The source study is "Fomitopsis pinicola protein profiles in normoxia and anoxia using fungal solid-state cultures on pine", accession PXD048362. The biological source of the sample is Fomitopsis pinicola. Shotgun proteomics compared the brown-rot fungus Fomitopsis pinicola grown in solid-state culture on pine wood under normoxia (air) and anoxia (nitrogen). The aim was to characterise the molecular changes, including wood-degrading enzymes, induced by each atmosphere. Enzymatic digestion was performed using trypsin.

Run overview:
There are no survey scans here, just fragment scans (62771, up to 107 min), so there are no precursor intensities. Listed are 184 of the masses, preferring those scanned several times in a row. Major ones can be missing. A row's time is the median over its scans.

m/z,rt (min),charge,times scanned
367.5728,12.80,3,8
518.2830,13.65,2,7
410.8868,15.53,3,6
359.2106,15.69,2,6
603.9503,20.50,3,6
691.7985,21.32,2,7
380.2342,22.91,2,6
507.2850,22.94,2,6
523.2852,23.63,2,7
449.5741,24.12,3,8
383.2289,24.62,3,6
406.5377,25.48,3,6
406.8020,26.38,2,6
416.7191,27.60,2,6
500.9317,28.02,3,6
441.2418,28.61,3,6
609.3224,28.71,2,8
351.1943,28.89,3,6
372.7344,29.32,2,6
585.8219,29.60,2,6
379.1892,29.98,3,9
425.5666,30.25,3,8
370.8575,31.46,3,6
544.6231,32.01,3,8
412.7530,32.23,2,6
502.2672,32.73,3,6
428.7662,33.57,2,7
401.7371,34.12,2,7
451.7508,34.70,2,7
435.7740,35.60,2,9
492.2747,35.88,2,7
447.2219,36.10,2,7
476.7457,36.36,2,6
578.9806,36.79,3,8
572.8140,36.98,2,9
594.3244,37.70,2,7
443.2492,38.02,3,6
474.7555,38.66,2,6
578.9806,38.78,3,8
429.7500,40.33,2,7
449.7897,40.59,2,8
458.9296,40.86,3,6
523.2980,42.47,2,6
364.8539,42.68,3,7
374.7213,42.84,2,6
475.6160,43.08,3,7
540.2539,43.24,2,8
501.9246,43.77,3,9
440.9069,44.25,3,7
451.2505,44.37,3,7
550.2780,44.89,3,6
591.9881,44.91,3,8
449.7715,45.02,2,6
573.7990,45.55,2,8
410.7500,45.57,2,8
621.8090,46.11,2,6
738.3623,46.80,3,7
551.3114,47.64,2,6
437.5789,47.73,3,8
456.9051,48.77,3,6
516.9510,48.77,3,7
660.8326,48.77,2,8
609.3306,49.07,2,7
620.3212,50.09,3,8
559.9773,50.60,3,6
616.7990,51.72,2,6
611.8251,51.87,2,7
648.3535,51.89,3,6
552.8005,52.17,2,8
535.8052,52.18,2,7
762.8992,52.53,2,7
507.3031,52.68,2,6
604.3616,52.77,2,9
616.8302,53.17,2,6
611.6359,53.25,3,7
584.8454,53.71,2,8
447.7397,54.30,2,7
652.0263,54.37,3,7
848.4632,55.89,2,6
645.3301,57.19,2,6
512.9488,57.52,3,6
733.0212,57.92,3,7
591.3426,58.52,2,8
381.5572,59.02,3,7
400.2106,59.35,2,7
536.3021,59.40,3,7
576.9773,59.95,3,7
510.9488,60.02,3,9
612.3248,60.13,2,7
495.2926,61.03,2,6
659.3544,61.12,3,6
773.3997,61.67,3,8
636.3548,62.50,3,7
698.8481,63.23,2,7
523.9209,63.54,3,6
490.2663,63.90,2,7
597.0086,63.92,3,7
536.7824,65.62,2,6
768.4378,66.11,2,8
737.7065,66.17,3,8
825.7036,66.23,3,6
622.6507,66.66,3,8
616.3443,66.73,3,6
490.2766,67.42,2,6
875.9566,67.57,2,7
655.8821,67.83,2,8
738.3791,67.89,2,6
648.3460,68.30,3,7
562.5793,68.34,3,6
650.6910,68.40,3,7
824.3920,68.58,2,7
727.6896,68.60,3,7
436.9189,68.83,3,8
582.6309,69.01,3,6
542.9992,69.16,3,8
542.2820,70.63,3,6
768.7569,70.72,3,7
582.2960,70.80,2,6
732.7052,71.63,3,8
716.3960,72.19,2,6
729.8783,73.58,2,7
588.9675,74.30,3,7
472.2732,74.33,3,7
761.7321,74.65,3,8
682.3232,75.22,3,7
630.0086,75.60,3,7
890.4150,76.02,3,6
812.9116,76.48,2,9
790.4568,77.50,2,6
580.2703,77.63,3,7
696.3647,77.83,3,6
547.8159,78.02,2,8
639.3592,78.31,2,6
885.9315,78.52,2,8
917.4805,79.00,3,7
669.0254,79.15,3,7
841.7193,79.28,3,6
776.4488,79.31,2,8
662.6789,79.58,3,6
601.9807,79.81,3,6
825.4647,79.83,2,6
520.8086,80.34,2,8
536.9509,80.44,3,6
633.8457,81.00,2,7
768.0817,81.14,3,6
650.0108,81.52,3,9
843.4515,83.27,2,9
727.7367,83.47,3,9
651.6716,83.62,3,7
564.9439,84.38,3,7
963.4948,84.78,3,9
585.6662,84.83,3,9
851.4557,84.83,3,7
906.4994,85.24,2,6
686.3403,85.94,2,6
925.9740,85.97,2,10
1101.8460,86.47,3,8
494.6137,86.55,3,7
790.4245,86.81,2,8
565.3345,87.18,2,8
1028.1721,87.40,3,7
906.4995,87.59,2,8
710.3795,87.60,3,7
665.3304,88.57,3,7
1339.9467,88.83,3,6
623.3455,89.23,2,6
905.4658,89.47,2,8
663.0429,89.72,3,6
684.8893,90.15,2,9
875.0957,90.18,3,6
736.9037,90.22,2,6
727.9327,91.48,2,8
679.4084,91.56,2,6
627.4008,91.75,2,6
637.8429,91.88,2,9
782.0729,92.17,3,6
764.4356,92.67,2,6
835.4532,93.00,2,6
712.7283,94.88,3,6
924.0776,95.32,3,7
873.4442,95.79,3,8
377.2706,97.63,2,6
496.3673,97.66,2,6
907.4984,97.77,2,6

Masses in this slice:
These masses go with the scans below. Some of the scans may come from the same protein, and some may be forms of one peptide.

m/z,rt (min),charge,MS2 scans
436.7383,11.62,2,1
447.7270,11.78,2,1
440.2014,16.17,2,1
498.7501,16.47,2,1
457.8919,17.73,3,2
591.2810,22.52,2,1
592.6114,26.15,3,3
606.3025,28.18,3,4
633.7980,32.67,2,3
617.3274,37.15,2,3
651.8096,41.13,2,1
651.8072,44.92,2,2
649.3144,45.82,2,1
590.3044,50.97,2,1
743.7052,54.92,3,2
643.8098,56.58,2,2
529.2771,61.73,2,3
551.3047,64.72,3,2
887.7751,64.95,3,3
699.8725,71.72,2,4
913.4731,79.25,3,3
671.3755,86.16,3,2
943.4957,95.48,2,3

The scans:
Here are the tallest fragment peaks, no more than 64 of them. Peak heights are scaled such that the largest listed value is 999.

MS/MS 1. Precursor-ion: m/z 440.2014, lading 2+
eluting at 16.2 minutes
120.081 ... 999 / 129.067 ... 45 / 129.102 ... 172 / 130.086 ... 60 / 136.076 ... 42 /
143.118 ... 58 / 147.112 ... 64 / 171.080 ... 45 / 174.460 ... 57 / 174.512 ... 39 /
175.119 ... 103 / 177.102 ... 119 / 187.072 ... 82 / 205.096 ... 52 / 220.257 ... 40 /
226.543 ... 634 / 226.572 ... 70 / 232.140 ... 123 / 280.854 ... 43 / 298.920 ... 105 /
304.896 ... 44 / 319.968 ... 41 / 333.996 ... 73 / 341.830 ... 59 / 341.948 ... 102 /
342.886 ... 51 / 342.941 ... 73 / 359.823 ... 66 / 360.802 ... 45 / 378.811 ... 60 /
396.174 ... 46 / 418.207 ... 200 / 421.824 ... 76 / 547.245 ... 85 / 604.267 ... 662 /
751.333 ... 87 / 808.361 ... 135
Peak annotations: 175.12 = y(1), 232.14 = y(2), 418.21 = y(4), 547.25 = y(5), 604.27 = y(6), 751.33 = y(7), 808.36 = y(8), 129.07 = b(2), 396.17 = y(8)-17(2+), 177.10 = internal-GF-28, 187.07 = internal-GE, 205.10 = internal-GF, 120.08 = immonium F
Peptide: AGFGEGEGR, probability 0.99
Source protein: Thiolase-like protein (FOMPIDRAFT_1124121, S8E890, Fomitopsis schrenkii)

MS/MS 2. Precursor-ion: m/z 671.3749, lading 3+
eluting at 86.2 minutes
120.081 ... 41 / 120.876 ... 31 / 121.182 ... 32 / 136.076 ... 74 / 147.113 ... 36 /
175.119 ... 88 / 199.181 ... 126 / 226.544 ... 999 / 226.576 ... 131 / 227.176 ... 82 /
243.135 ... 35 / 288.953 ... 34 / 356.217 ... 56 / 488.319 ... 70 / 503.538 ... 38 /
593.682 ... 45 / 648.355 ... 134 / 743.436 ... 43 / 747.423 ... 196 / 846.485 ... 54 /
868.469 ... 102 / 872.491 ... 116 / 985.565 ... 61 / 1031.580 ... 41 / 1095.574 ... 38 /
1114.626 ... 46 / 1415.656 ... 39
Peak annotations: 175.12 = y(1), 488.32 = y(4), 648.36 = y(5), 747.42 = y(6), 846.49 = y(7), 1031.58 = y(10), 868.47 = b(8), 1095.57 = b(11), 136.08 = immonium Y
Peptide: YGLIHNIGIGGAVVC[+57.0215]SLLR, probability 0.90
Source protein: Thiolase-like protein (FOMPIDRAFT_1124121, S8E890, Fomitopsis schrenkii)

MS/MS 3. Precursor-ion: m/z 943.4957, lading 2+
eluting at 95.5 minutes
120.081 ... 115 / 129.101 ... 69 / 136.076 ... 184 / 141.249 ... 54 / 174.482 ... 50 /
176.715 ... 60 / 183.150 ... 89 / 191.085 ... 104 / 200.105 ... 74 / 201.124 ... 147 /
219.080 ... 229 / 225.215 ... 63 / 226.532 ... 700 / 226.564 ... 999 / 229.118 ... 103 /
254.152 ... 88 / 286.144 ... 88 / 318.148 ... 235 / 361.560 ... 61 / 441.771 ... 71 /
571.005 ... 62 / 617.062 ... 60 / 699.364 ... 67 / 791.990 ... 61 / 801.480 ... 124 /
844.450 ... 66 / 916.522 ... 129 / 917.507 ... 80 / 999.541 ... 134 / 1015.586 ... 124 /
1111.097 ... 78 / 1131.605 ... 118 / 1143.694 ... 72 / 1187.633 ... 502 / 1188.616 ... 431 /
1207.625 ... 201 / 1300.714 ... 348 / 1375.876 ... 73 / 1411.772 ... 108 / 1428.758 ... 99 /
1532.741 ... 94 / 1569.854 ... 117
Peak annotations: 801.48 = y(7), 916.52 = y(8), 1015.59 = y(9), 1187.63 = y(11), 1300.71 = y(12), 1428.76 = y(13), 229.12 = b(2), 286.14 = b(3), 699.36 = b(7), 201.12 = a(2)
Peptide: DIGTAQIGDVDIASELIR, probability 0.90
Source protein: Transcription factor (DAEQUDRAFT_696411, A0A165MPC0, Daedalea quercina)

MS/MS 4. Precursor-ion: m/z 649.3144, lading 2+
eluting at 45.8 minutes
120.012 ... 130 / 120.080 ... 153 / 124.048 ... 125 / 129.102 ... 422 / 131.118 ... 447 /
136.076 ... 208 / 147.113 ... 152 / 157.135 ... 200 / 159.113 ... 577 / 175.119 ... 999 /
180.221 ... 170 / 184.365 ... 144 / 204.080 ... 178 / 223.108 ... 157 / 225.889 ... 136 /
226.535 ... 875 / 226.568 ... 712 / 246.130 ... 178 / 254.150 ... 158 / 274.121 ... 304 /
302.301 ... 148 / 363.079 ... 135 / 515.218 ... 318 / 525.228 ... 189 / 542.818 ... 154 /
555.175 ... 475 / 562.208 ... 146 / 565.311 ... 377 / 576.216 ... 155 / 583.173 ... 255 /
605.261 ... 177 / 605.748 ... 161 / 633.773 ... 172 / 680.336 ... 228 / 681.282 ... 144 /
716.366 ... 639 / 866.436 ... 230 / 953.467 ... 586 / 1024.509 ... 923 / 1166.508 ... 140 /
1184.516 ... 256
Peak annotations: 175.12 = y(1), 565.31 = y(4), 680.34 = y(5), 866.44 = y(7), 953.47 = y(8), 1024.51 = y(9), 1184.52 = y(10), 274.12 = b(2), 1166.51 = y(10)-18, 246.13 = a(2), 136.08 = immonium Y
Peptide: IC[+57.0215]ASSVDNYIR, probability 0.99
Source protein: Uncharacterized protein (FOMPIDRAFT_1031620, S8E448, Fomitopsis schrenkii)

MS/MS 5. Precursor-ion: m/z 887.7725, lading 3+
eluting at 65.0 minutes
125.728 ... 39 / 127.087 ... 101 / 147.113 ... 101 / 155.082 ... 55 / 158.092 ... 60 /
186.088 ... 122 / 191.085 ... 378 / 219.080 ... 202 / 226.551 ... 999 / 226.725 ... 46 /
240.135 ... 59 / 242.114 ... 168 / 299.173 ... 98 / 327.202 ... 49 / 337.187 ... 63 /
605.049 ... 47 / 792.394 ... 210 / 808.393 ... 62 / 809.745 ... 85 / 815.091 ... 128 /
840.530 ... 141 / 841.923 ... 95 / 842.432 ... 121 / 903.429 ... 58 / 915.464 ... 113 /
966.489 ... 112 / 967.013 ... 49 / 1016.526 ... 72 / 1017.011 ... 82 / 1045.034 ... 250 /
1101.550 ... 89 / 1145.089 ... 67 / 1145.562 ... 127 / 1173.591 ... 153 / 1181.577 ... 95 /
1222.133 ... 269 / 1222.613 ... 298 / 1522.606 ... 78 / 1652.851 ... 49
Peak annotations: 147.11 = y(1), 792.39 = y(7), 841.92 = y(15)(2+), 915.46 = y(16)(2+), 1016.53 = y(18)(2+), 1045.03 = y(19)(2+), 1101.55 = y(20)(2+), 1145.09 = y(21)(2+), 1173.59 = y(22)(2+), 1222.13 = y(23)(2+), 219.08 = b(2), 903.43 = y(8)-17, 155.08 = b(2)-64, 191.09 = a(2), 242.11 = internal-PGS, 842.43 = y(15)(2+)+i
Peptide: M[+15.9949]APGSLGTTFPDRPSPIQPFNDATK, probability 0.90
Source protein: Thiolase-like protein (FOMPIDRAFT_1124121, S8E890, Fomitopsis schrenkii)

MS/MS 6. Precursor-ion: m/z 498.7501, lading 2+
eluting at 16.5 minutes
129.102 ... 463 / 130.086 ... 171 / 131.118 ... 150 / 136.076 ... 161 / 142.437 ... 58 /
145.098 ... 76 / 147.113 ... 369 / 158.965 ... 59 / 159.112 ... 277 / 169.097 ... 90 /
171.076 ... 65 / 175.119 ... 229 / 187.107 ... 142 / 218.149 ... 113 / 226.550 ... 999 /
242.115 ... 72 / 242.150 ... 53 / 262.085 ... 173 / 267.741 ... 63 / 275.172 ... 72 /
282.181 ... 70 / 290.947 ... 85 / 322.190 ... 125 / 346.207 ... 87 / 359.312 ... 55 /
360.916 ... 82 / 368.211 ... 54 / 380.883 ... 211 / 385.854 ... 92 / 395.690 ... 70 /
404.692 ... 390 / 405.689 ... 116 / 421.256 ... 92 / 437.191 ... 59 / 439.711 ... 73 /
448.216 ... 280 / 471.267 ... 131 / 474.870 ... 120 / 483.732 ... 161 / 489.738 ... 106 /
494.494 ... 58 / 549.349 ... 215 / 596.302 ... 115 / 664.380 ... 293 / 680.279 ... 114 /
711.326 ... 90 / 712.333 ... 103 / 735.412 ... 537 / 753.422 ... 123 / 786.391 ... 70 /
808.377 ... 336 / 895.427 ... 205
Peak annotations: 175.12 = y(1), 322.19 = y(2), 421.26 = y(3), 549.35 = y(4), 664.38 = y(5), 735.41 = y(6), 368.21 = y(6)(2+), 262.09 = b(2), 439.71 = y(7)-17(2+), 489.74 = parent-18(2+)
Peptide: TC[+57.0215]ADKVFR, probability 0.99
Source protein: Thiolase-like protein (FOMPIDRAFT_1124121, S8E890, Fomitopsis schrenkii)

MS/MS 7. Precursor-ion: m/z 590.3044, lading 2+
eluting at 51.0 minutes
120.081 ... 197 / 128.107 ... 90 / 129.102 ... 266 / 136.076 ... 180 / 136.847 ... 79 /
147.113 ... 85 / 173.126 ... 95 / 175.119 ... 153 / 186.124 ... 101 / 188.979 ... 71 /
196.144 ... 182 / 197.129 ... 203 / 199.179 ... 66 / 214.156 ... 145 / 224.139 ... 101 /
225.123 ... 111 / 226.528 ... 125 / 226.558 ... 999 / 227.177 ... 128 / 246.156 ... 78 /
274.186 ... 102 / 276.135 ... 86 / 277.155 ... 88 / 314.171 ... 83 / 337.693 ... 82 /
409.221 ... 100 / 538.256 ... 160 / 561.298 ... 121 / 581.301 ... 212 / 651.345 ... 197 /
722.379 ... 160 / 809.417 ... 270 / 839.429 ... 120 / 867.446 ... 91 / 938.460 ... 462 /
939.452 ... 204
Peak annotations: 175.12 = y(1), 409.22 = y(3), 538.26 = y(4), 651.35 = y(5), 722.38 = y(6), 809.42 = y(7), 938.46 = y(8), 224.14 = b(2)-18, 225.12 = b(2)-17, 214.16 = a(2), 581.30 = parent-18(2+), 314.17 = internal-ALE, 120.08 = immonium F
Peptide: QLESALEFSR, probability 0.99
Source protein: FHA domain-containing protein (FOMPIDRAFT_1025852, S8DRI4, Fomitopsis schrenkii)

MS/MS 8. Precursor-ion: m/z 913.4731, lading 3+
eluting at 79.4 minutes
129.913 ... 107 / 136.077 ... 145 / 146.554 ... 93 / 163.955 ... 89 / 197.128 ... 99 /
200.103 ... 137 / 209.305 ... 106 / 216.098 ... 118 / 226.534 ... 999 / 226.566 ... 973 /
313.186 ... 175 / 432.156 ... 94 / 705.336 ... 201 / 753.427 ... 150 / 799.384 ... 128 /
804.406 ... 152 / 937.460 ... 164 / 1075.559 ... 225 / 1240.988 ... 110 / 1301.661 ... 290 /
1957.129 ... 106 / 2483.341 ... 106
Peak annotations: 705.34 = y(6), 804.41 = y(7), 1075.56 = y(10), 1301.66 = y(12), 200.10 = b(2), 313.19 = b(3), 753.43 = b(8)
Peptide: AQLAVGNVLPVSQC[+57.0215]PEGTIVSNVEEK, probability 0.90
Source protein: Uncharacterized protein (FOMPIDRAFT_1047141, S8EF56, Fomitopsis schrenkii)

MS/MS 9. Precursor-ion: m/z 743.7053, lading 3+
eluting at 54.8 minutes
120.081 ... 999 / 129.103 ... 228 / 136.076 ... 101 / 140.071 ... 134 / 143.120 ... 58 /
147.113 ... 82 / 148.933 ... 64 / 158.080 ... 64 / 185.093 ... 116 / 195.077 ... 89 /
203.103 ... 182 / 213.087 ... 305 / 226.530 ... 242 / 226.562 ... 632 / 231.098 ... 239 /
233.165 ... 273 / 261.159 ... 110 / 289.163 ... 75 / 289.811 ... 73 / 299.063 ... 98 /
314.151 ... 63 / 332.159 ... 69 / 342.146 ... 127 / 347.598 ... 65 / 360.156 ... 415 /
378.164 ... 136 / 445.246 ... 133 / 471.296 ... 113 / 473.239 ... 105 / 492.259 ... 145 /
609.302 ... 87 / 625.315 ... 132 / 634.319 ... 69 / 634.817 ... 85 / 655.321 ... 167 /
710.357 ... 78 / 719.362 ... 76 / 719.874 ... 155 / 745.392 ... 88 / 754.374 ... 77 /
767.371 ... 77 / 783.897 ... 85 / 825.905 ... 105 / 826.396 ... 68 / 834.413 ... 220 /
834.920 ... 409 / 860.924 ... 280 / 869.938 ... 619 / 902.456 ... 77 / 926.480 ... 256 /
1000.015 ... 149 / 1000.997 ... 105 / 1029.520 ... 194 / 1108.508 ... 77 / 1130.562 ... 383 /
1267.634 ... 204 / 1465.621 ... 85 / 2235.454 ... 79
Peak annotations: 147.11 = y(1), 492.26 = y(4), 655.32 = y(5), 1029.52 = y(9), 1130.56 = y(10), 1267.63 = y(11), 634.32 = y(11)(2+), 719.36 = y(13)(2+), 783.90 = y(14)(2+), 834.41 = y(15)(2+), 869.94 = y(16)(2+), 926.48 = y(17)(2+), 1000.02 = y(18)(2+), 231.10 = b(2), 378.16 = b(3), 129.10 = y(1)-18, 625.32 = y(11)-18(2+), 710.36 = y(13)-18(2+), 825.91 = y(15)-17(2+), 860.92 = y(16)-18(2+), 213.09 = b(2)-18, 360.16 = b(3)-18, 473.24 = b(4)-18, 203.10 = a(2), 233.17 = internal-FI-28, 261.16 = internal-FI, 120.08 = immonium F, 136.08 = immonium Y, 634.82 = y(11)(2+)+i, 834.92 = y(15)(2+)+i
Peptide: ETFIATEGLHTGAFVYC[+57.0215]GKK, probability 0.99
Source protein: Uncharacterized protein (FOMPIDRAFT_1047141, S8EF56, Fomitopsis schrenkii)

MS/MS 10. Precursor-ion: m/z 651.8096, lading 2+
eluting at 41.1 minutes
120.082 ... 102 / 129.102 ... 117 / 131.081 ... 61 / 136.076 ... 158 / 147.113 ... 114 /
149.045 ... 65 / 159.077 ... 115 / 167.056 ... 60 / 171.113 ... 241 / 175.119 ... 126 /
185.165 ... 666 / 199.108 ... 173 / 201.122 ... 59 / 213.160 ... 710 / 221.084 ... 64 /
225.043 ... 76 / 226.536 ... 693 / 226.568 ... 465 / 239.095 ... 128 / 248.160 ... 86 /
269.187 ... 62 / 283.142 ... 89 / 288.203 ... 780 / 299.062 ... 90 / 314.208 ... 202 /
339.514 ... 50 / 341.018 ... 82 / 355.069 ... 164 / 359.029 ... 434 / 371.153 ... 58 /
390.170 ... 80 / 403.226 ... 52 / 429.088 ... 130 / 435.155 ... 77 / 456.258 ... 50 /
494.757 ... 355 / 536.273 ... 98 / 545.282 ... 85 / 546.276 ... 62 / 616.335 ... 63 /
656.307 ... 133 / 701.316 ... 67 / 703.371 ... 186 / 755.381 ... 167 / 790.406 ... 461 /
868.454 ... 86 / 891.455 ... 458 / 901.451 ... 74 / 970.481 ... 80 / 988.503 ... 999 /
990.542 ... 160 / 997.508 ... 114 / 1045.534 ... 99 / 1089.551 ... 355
Peak annotations: 147.11 = y(1), 248.16 = y(2), 656.31 = y(6), 755.38 = y(7), 868.45 = y(8), 997.51 = y(9), 159.08 = b(2), 435.16 = b(4), 129.10 = y(1)-18, 131.08 = a(2), 136.08 = immonium Y
Peptide: SAM[+15.9949]EIVGYGMTK, probability 0.90
Source protein: Thiolase-like protein (FOMPIDRAFT_1124121, S8E890, Fomitopsis schrenkii)
Looks chimeric with: LVTPTSSNVDLR [z=2] - 175.12 = y(1), 213.16 = b(2), 288.20 = y(2), 314.21 = b(3), 703.37 = y(6), 790.41 = y(7), 891.46 = y(8), 988.50 = y(9), 1089.55 = y(10)

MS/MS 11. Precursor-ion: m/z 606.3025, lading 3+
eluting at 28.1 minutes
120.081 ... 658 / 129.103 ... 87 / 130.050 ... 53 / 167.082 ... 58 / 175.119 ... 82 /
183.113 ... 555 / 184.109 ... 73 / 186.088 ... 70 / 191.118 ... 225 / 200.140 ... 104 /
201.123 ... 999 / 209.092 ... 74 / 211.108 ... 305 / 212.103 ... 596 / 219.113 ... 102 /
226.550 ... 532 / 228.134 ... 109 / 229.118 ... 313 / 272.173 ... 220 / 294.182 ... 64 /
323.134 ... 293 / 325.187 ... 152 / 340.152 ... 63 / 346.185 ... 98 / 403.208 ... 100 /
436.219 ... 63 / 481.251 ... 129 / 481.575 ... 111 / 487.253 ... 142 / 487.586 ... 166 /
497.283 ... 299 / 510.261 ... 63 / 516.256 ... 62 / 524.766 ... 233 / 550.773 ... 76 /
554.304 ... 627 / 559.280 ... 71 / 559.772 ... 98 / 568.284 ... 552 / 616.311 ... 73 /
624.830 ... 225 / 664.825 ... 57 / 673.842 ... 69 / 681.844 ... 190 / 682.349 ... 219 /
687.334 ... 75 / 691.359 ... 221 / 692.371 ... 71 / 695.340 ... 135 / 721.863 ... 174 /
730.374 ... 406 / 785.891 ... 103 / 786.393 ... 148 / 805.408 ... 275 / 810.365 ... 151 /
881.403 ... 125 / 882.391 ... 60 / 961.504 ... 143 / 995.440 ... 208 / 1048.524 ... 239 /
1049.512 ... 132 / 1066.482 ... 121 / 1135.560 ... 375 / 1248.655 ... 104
Peak annotations: 175.12 = y(1), 272.17 = y(2), 497.28 = y(5), 554.30 = y(6), 691.36 = y(7), 346.19 = y(7)(2+), 805.41 = y(8), 403.21 = y(8)(2+), 961.50 = y(10), 481.25 = y(10)(2+), 1048.52 = y(11), 524.77 = y(11)(2+), 1135.56 = y(12), 568.28 = y(12)(2+), 1248.66 = y(13), 624.83 = y(13)(2+), 681.84 = y(14)(2+), 730.37 = y(15)(2+), 487.25 = y(15)(3+), 229.12 = b(2), 682.35 = b(6), 516.26 = y(11)-17(2+), 559.28 = y(12)-18(2+), 559.77 = y(12)-17(2+), 616.31 = y(13)-17(2+), 721.86 = y(15)-17(2+), 785.89 = y(16)-18(2+), 786.39 = y(16)-17(2+), 211.11 = b(2)-18, 340.15 = b(3)-18, 201.12 = a(2), 184.11 = internal-PN-28, 200.14 = internal-NL-28, 212.10 = internal-PN, 228.13 = internal-NL, 325.19 = internal-PNL, 487.59 = y(15)(3+)+i
Peptide: EVEPNLSSGVNHGPGAPR, probability 0.99
Source protein: Thiolase-like protein (FOMPIDRAFT_1124121, S8E890, Fomitopsis schrenkii)
Looks chimeric with: FANADNASEFK [z=2] - 219.11 = b(2), 294.18 = y(2), 695.34 = y(6), 810.37 = y(7), 881.40 = y(8), 995.44 = y(9), 1066.48 = y(10)

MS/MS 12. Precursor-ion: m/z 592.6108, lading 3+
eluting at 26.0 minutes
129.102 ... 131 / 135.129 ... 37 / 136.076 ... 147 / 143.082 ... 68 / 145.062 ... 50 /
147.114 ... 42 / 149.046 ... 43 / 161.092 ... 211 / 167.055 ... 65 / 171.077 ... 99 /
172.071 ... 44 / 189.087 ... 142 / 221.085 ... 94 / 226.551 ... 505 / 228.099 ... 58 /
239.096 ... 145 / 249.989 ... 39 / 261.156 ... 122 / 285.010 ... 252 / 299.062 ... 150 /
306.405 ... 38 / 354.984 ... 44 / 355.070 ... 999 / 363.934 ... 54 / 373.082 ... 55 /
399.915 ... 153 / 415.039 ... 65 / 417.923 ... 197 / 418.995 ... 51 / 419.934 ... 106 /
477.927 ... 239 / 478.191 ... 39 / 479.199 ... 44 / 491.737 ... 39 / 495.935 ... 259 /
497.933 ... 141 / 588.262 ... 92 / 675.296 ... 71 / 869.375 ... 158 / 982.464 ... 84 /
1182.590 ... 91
Peak annotations: 147.11 = y(1), 261.16 = y(2), 588.26 = y(5), 675.30 = y(6), 869.38 = y(8), 982.46 = y(9), 491.74 = y(9)(2+), 1182.59 = y(11), 189.09 = b(2), 129.10 = y(1)-18, 171.08 = b(2)-18, 228.10 = b(3)-18, 161.09 = a(2), 136.08 = immonium Y
Peptide: TSGNYATVIGHSPDDNK, probability 0.99
Source protein: Uncharacterized protein (FOMPIDRAFT_1047141, S8EF56, Fomitopsis schrenkii)

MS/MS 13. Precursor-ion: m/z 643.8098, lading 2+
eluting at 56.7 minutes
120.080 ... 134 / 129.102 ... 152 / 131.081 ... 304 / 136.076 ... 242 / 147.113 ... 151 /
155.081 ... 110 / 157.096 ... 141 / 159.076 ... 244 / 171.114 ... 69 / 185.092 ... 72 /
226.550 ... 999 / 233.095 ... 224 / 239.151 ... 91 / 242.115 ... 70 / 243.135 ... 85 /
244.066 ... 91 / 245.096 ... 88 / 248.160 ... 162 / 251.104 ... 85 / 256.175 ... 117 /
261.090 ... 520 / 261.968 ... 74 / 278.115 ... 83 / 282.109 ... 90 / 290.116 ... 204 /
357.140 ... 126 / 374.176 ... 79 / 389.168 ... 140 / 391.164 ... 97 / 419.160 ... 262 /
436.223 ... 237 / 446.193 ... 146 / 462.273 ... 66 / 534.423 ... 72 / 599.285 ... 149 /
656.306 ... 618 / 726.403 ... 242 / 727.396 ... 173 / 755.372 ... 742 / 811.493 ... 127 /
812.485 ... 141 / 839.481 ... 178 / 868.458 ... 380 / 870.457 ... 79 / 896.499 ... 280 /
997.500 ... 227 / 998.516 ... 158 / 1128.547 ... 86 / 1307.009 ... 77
Relative to scan 10, the neutral mass is about 16.00 Da lighter. Shared peaks include that scan's b(2), y(1), y(2), y(6), y(7), y(8) and y(9). Moved by the same mass: scan 10's b(4) to 419.16.
Peak annotations: 147.11 = y(1), 248.16 = y(2), 436.22 = y(4), 599.29 = y(5), 656.31 = y(6), 755.37 = y(7), 868.46 = y(8), 997.50 = y(9), 1128.55 = y(10), 159.08 = b(2), 290.12 = b(3), 419.16 = b(4), 129.10 = y(1)-18, 131.08 = a(2), 391.16 = a(4), 157.10 = internal-VG, 233.10 = internal-MT, 243.14 = internal-EI, 261.09 = internal-ME, 278.12 = internal-GYG, 374.18 = internal-MEI, 136.08 = immonium Y
Peptide: SAMEIVGYGMTK, probability 0.99
Source protein: Thiolase-like protein (FOMPIDRAFT_1124121, S8E890, Fomitopsis schrenkii)

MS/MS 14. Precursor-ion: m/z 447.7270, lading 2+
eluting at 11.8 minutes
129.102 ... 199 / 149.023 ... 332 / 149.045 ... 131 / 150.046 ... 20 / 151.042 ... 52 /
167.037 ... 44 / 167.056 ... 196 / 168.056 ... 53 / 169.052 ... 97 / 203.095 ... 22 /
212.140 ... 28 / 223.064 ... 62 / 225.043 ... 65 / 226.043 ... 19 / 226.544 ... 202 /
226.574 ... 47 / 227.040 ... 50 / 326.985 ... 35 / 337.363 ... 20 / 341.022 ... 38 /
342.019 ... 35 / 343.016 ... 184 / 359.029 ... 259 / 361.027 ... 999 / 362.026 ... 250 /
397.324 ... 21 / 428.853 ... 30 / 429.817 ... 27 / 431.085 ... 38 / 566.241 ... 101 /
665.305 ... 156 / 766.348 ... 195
Peak annotations: 566.24 = y(5), 665.31 = y(6), 766.35 = y(7), 212.14 = b(2)-18
Peptide: KTVSGSC[+57.0215]R, probability 0.90
Source protein: Uncharacterized protein (FOMPIDRAFT_1047141, S8EF56, Fomitopsis schrenkii)

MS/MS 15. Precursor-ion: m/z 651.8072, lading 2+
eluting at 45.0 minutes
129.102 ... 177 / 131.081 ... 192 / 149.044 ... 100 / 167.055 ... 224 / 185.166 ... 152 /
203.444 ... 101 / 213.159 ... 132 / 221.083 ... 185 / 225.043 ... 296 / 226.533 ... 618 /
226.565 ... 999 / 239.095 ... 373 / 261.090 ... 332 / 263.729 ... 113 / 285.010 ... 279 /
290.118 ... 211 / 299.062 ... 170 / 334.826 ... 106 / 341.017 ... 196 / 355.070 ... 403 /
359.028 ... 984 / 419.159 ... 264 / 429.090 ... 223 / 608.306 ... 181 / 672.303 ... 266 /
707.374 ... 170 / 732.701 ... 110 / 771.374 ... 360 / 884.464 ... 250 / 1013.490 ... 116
Relative to scan 13, this peptide measures about 15.99 Da heavier. Recurring here: that scan's b(3) and b(4). Shifted by that mass: that scan's y(6) to 672.30, y(7) to 771.37, y(8) to 884.46, y(9) to 1013.49.
Peak annotations: 672.30 = y(6), 771.37 = y(7), 884.46 = y(8), 1013.49 = y(9), 290.12 = b(3), 419.16 = b(4), 129.10 = y(1)-18, 608.31 = y(6)-64, 707.37 = y(7)-64, 131.08 = a(2)
Peptide: SAMEIVGYGM[+15.9949]TK, probability 0.90
Source protein: Thiolase-like protein (FOMPIDRAFT_1124121, S8E890, Fomitopsis schrenkii)

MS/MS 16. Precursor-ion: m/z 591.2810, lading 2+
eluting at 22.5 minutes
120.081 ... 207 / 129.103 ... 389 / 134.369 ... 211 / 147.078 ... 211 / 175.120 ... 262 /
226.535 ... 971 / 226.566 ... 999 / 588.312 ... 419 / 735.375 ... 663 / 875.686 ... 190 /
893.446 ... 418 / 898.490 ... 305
Peak annotations: 175.12 = y(1), 588.31 = y(5), 735.38 = y(6), 893.45 = y(8), 147.08 = a(2), 120.08 = immonium F
Peptide: SSNGTFINGER, probability 0.90
Source protein: FHA domain-containing protein (FOMPIDRAFT_1025852, S8DRI4, Fomitopsis schrenkii)

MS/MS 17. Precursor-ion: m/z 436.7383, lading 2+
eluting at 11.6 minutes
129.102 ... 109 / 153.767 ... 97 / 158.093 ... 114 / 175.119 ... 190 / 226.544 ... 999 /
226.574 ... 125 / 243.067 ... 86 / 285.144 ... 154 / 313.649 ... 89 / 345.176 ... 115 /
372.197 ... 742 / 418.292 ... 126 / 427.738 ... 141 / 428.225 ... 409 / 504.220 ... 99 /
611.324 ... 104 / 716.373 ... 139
Peak annotations: -
Peptide: unassigned

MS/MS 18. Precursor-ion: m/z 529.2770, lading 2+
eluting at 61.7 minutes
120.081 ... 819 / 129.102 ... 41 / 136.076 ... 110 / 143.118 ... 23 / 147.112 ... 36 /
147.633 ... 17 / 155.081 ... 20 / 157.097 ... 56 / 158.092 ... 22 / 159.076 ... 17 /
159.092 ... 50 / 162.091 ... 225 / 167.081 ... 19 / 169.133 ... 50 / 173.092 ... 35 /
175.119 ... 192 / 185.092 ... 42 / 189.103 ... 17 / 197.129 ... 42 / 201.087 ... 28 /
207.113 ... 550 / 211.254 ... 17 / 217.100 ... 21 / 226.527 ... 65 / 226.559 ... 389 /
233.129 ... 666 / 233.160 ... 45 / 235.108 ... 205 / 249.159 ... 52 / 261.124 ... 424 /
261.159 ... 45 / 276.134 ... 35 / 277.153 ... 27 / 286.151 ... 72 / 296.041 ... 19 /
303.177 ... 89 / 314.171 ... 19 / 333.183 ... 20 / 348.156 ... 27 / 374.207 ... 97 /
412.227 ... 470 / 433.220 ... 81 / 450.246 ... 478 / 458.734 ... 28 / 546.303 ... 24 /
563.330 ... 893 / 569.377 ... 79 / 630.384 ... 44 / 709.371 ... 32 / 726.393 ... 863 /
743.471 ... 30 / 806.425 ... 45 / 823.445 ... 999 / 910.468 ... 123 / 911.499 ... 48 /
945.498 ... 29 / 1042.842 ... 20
Peak annotations: 175.12 = y(1), 303.18 = y(2), 450.25 = y(3), 563.33 = y(4), 726.39 = y(5), 823.45 = y(6), 412.23 = y(6)(2+), 235.11 = b(2), 158.09 = y(1)-17, 286.15 = y(2)-17, 433.22 = y(3)-17, 546.30 = y(4)-17, 709.37 = y(5)-17, 806.43 = y(6)-17, 217.10 = b(2)-18, 207.11 = a(2), 157.10 = internal-SP-28, 167.08 = internal-SP-18, 185.09 = internal-SP, 233.13 = internal-PY-28, 249.16 = internal-YI-28, 261.12 = internal-PY, 261.16 = internal-IF, 276.13 = internal-FQ, 277.15 = internal-YI, 348.16 = internal-SPY, 374.21 = internal-PYI, 120.08 = immonium F, 136.08 = immonium Y
Peptide: FSPYIFQR, probability 0.99
Source protein: Thiolase-like protein (FOMPIDRAFT_1124121, S8E890, Fomitopsis schrenkii)

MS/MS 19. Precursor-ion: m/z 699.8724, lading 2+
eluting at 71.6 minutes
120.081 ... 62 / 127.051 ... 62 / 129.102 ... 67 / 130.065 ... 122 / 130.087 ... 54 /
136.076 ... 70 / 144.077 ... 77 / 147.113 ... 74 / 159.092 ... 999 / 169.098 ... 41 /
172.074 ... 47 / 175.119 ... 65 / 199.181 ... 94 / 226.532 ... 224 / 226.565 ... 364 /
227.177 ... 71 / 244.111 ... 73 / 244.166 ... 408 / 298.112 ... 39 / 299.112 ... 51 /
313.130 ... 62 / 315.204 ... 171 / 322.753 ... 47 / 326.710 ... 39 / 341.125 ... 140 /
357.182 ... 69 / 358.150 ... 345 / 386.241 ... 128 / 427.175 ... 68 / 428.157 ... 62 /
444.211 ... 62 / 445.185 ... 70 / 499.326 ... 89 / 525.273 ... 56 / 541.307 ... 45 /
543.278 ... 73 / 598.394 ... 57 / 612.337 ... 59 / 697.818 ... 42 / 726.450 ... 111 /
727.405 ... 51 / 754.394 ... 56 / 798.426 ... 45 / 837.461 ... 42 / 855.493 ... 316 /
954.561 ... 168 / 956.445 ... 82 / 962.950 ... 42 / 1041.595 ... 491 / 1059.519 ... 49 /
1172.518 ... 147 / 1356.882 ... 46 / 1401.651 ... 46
Peak annotations: 147.11 = y(1), 244.17 = y(2), 315.20 = y(3), 386.24 = y(4), 499.33 = y(5), 598.39 = y(6), 726.45 = y(7), 855.49 = y(8), 954.56 = y(9), 1041.60 = y(10), 172.07 = b(2), 358.15 = b(3), 445.19 = b(4), 129.10 = y(1)-18, 130.09 = y(1)-17, 341.13 = b(3)-17, 427.18 = b(4)-18, 428.16 = b(4)-17, 144.08 = a(2), 169.10 = internal-AP, 244.11 = internal-GW, 444.21 = internal-SVEQ, 159.09 = immonium W
Peptide: NGWSVEQVLAAPK, probability 0.99
Source protein: Thiolase-like protein (FOMPIDRAFT_1124121, S8E890, Fomitopsis schrenkii)

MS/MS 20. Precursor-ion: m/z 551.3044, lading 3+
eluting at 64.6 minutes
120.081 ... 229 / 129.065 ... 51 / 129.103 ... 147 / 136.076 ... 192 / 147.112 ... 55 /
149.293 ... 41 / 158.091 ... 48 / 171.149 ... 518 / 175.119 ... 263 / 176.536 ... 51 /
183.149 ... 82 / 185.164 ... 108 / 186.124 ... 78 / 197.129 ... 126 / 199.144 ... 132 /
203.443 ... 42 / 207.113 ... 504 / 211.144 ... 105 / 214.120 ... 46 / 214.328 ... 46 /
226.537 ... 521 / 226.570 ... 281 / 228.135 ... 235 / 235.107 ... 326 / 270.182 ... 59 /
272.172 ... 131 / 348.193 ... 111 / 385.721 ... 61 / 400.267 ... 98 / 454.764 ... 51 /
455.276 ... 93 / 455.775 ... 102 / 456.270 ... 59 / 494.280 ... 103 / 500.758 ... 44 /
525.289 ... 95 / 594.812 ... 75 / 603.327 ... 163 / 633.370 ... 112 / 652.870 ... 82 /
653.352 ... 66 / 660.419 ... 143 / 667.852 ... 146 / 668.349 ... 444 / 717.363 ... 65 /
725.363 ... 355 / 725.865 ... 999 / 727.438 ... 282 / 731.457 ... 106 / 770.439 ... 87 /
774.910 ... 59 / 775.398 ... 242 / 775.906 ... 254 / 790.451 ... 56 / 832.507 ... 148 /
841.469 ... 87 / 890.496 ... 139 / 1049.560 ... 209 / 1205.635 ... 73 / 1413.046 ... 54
Peak annotations: 175.12 = y(1), 272.17 = y(2), 400.27 = y(3), 660.42 = y(5), 731.46 = y(6), 832.51 = y(7), 1049.56 = y(9), 525.29 = y(9)(2+), 1205.64 = y(11), 603.33 = y(11)(2+), 652.87 = y(12)(2+), 235.11 = b(2), 348.19 = b(3), 158.09 = y(1)-17, 594.81 = y(11)-17(2+), 207.11 = a(2), 214.12 = internal-GVG, 270.18 = internal-IVG, 120.08 = immonium F
Peptide: SFIVGVGC[+57.0215]TAFIKPR, probability 0.99
Source protein: Thiolase-like protein (FOMPIDRAFT_1124121, S8E890, Fomitopsis schrenkii)

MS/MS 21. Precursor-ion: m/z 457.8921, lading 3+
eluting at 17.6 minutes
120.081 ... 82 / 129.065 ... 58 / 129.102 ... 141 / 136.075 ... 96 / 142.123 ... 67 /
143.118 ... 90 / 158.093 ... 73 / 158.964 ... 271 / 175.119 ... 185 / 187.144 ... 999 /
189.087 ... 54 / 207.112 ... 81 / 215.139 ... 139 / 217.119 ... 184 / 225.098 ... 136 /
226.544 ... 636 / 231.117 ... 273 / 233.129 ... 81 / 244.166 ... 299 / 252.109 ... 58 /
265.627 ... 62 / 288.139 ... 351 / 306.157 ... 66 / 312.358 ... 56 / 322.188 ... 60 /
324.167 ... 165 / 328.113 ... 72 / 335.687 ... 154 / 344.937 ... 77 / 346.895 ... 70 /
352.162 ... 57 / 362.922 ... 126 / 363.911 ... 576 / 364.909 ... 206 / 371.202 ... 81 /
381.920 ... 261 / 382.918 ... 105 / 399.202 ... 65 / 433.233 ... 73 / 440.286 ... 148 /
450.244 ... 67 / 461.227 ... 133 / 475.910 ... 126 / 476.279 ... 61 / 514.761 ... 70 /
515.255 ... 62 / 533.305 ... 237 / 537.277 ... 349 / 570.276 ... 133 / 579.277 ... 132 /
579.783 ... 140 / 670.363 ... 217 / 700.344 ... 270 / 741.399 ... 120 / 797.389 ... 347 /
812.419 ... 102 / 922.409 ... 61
Peak annotations: 175.12 = y(1), 322.19 = y(2), 450.24 = y(3), 537.28 = y(4), 700.34 = y(5), 797.39 = y(6), 399.20 = y(6)(2+), 225.10 = b(2), 324.17 = b(3), 461.23 = b(4), 231.12 = b(4)(2+), 288.14 = b(5)(2+), 922.41 = b(8), 158.09 = y(1)-17, 306.16 = b(3)-18, 433.23 = a(4), 120.08 = immonium F, 136.08 = immonium Y
Peptide: HSVHNPYSQFR, probability 0.99
Source protein: Thiolase-like protein (FOMPIDRAFT_1124121, S8E890, Fomitopsis schrenkii)

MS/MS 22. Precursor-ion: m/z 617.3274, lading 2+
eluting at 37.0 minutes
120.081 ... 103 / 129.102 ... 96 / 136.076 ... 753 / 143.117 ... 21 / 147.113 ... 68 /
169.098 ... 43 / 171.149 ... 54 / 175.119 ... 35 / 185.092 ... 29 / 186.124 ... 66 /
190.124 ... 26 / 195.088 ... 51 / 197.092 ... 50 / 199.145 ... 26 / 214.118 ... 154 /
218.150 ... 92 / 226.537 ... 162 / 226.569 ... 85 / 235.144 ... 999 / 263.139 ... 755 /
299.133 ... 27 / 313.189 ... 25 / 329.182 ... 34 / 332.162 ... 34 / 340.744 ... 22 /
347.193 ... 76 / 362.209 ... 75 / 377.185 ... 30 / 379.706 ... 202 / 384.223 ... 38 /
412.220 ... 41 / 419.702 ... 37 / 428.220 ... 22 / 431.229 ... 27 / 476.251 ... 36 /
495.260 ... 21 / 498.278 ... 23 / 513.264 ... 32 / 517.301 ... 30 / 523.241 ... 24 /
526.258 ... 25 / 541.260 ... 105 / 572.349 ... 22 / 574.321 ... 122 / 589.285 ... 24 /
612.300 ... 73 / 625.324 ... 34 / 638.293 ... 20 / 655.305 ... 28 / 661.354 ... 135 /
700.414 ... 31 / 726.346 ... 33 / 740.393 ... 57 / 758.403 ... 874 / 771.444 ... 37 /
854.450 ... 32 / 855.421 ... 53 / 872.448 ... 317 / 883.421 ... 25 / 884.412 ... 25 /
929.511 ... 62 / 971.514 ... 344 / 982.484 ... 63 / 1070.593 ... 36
Peak annotations: 147.11 = y(1), 218.15 = y(2), 347.19 = y(3), 517.30 = y(5), 574.32 = y(6), 661.35 = y(7), 758.40 = y(8), 379.71 = y(8)(2+), 872.45 = y(9), 971.51 = y(10), 1070.59 = y(11), 263.14 = b(2), 362.21 = b(3), 476.25 = b(4), 129.10 = y(1)-18, 329.18 = y(3)-18, 740.39 = y(8)-18, 855.42 = y(9)-17, 428.22 = y(9)-17(2+), 235.14 = a(2), 171.15 = internal-VV-28, 185.09 = internal-PS, 186.12 = internal-VN-28, 199.15 = internal-VV, 214.12 = internal-VN, 299.13 = internal-NPS, 313.19 = internal-VVN, 412.22 = internal-PSGGL, 541.26 = internal-PSGGLE, 136.08 = immonium Y
Peptide: YVVNPSGGLEAK, probability 0.99
Source protein: Thiolase-like protein (FOMPIDRAFT_1124121, S8E890, Fomitopsis schrenkii)
Looks chimeric with: TGFGTAQGQLVR [z=2] - 175.12 = y(1), 572.35 = y(5), 700.41 = y(6), 771.44 = y(7), 929.51 = y(9)

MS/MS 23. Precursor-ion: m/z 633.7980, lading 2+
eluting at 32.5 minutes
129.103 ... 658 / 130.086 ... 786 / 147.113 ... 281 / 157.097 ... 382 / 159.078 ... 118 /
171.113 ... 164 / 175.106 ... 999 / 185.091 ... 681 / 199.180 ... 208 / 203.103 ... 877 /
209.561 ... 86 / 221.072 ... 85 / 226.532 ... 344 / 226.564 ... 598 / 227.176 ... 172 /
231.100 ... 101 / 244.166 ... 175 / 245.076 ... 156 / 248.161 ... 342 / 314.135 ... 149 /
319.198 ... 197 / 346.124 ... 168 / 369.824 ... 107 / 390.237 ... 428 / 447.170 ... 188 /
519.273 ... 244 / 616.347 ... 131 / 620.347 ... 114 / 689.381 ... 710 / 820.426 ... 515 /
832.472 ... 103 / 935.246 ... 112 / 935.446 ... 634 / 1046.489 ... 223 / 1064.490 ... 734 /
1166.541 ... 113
Peak annotations: 147.11 = y(1), 248.16 = y(2), 319.20 = y(3), 390.24 = y(4), 519.27 = y(5), 689.38 = y(7), 820.43 = y(8), 935.45 = y(9), 1064.49 = y(10), 203.10 = b(2), 447.17 = b(4), 129.10 = y(1)-18, 130.09 = y(1)-17, 1046.49 = y(10)-18, 185.09 = b(2)-18, 314.14 = b(3)-18, 175.11 = a(2), 171.11 = internal-GL, 245.08 = internal-ED, 346.12 = internal-TED
Peptide: TTEDMGLEAATK, probability 0.99
Source protein: Thiolase-like protein (FOMPIDRAFT_1124121, S8E890, Fomitopsis schrenkii)

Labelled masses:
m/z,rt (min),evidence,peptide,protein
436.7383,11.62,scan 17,unassigned,-
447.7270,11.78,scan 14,KTVSGSC[+57.0215]R,Uncharacterized protein (S8EF56)
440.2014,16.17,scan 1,AGFGEGEGR,Thiolase-like protein (S8E890)
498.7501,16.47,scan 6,TC[+57.0215]ADKVFR,Thiolase-like protein (S8E890)
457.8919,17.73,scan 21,HSVHNPYSQFR,Thiolase-like protein (S8E890)
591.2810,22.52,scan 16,SSNGTFINGER,FHA domain-containing protein (S8DRI4)
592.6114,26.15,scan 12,TSGNYATVIGHSPDDNK,Uncharacterized protein (S8EF56)
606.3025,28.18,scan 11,EVEPNLSSGVNHGPGAPR,Thiolase-like protein (S8E890)
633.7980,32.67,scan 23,TTEDMGLEAATK,Thiolase-like protein (S8E890)
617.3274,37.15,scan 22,YVVNPSGGLEAK,Thiolase-like protein (S8E890)
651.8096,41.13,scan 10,SAM[+15.9949]EIVGYGMTK,Thiolase-like protein (S8E890)
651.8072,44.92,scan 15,SAMEIVGYGM[+15.9949]TK,Thiolase-like protein (S8E890)
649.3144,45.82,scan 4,IC[+57.0215]ASSVDNYIR,Uncharacterized protein (S8E448)
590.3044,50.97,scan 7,QLESALEFSR,FHA domain-containing protein (S8DRI4)
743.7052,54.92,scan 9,ETFIATEGLHTGAFVYC[+57.0215]GKK,Uncharacterized protein (S8EF56)
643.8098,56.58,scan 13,SAMEIVGYGMTK,Thiolase-like protein (S8E890)
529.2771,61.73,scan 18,FSPYIFQR,Thiolase-like protein (S8E890)
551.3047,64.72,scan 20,SFIVGVGC[+57.0215]TAFIKPR,Thiolase-like protein (S8E890)
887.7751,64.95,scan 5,M[+15.9949]APGSLGTTFPDRPSPIQPFNDATK,Thiolase-like protein (S8E890)
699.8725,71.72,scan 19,NGWSVEQVLAAPK,Thiolase-like protein (S8E890)
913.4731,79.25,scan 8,AQLAVGNVLPVSQC[+57.0215]PEGTIVSNVEEK,Uncharacterized protein (S8EF56)
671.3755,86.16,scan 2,YGLIHNIGIGGAVVC[+57.0215]SLLR,Thiolase-like protein (S8E890)
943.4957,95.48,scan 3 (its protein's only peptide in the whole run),DIGTAQIGDVDIASELIR,Transcription factor (A0A165MPC0) (rests on one peptide)

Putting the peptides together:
- Scans 1, 2, 5, 6, 10, 11, 13, 15, 18, 19, 20, 21, 22 and 23: 12 peptides of Thiolase-like protein (FOMPIDRAFT_1124121, S8E890, Fomitopsis schrenkii). These scans cover residues 8-22, 26-37, 115-157, 187-210, 267-286, 288-296, 342-353, 394-412 and 452-459 of its 462 residues.
- Scans 7 and 16: 2 peptides of FHA domain-containing protein (FOMPIDRAFT_1025852, S8DRI4, Fomitopsis schrenkii). These scans cover residues 85-95 and 478-487 of its 801 residues.
- Scans 8, 9, 12 and 14: 4 peptides of Uncharacterized protein (FOMPIDRAFT_1047141, S8EF56, Fomitopsis schrenkii). These scans cover residues 73-118, 128-144 and 155-162 of its 254 residues.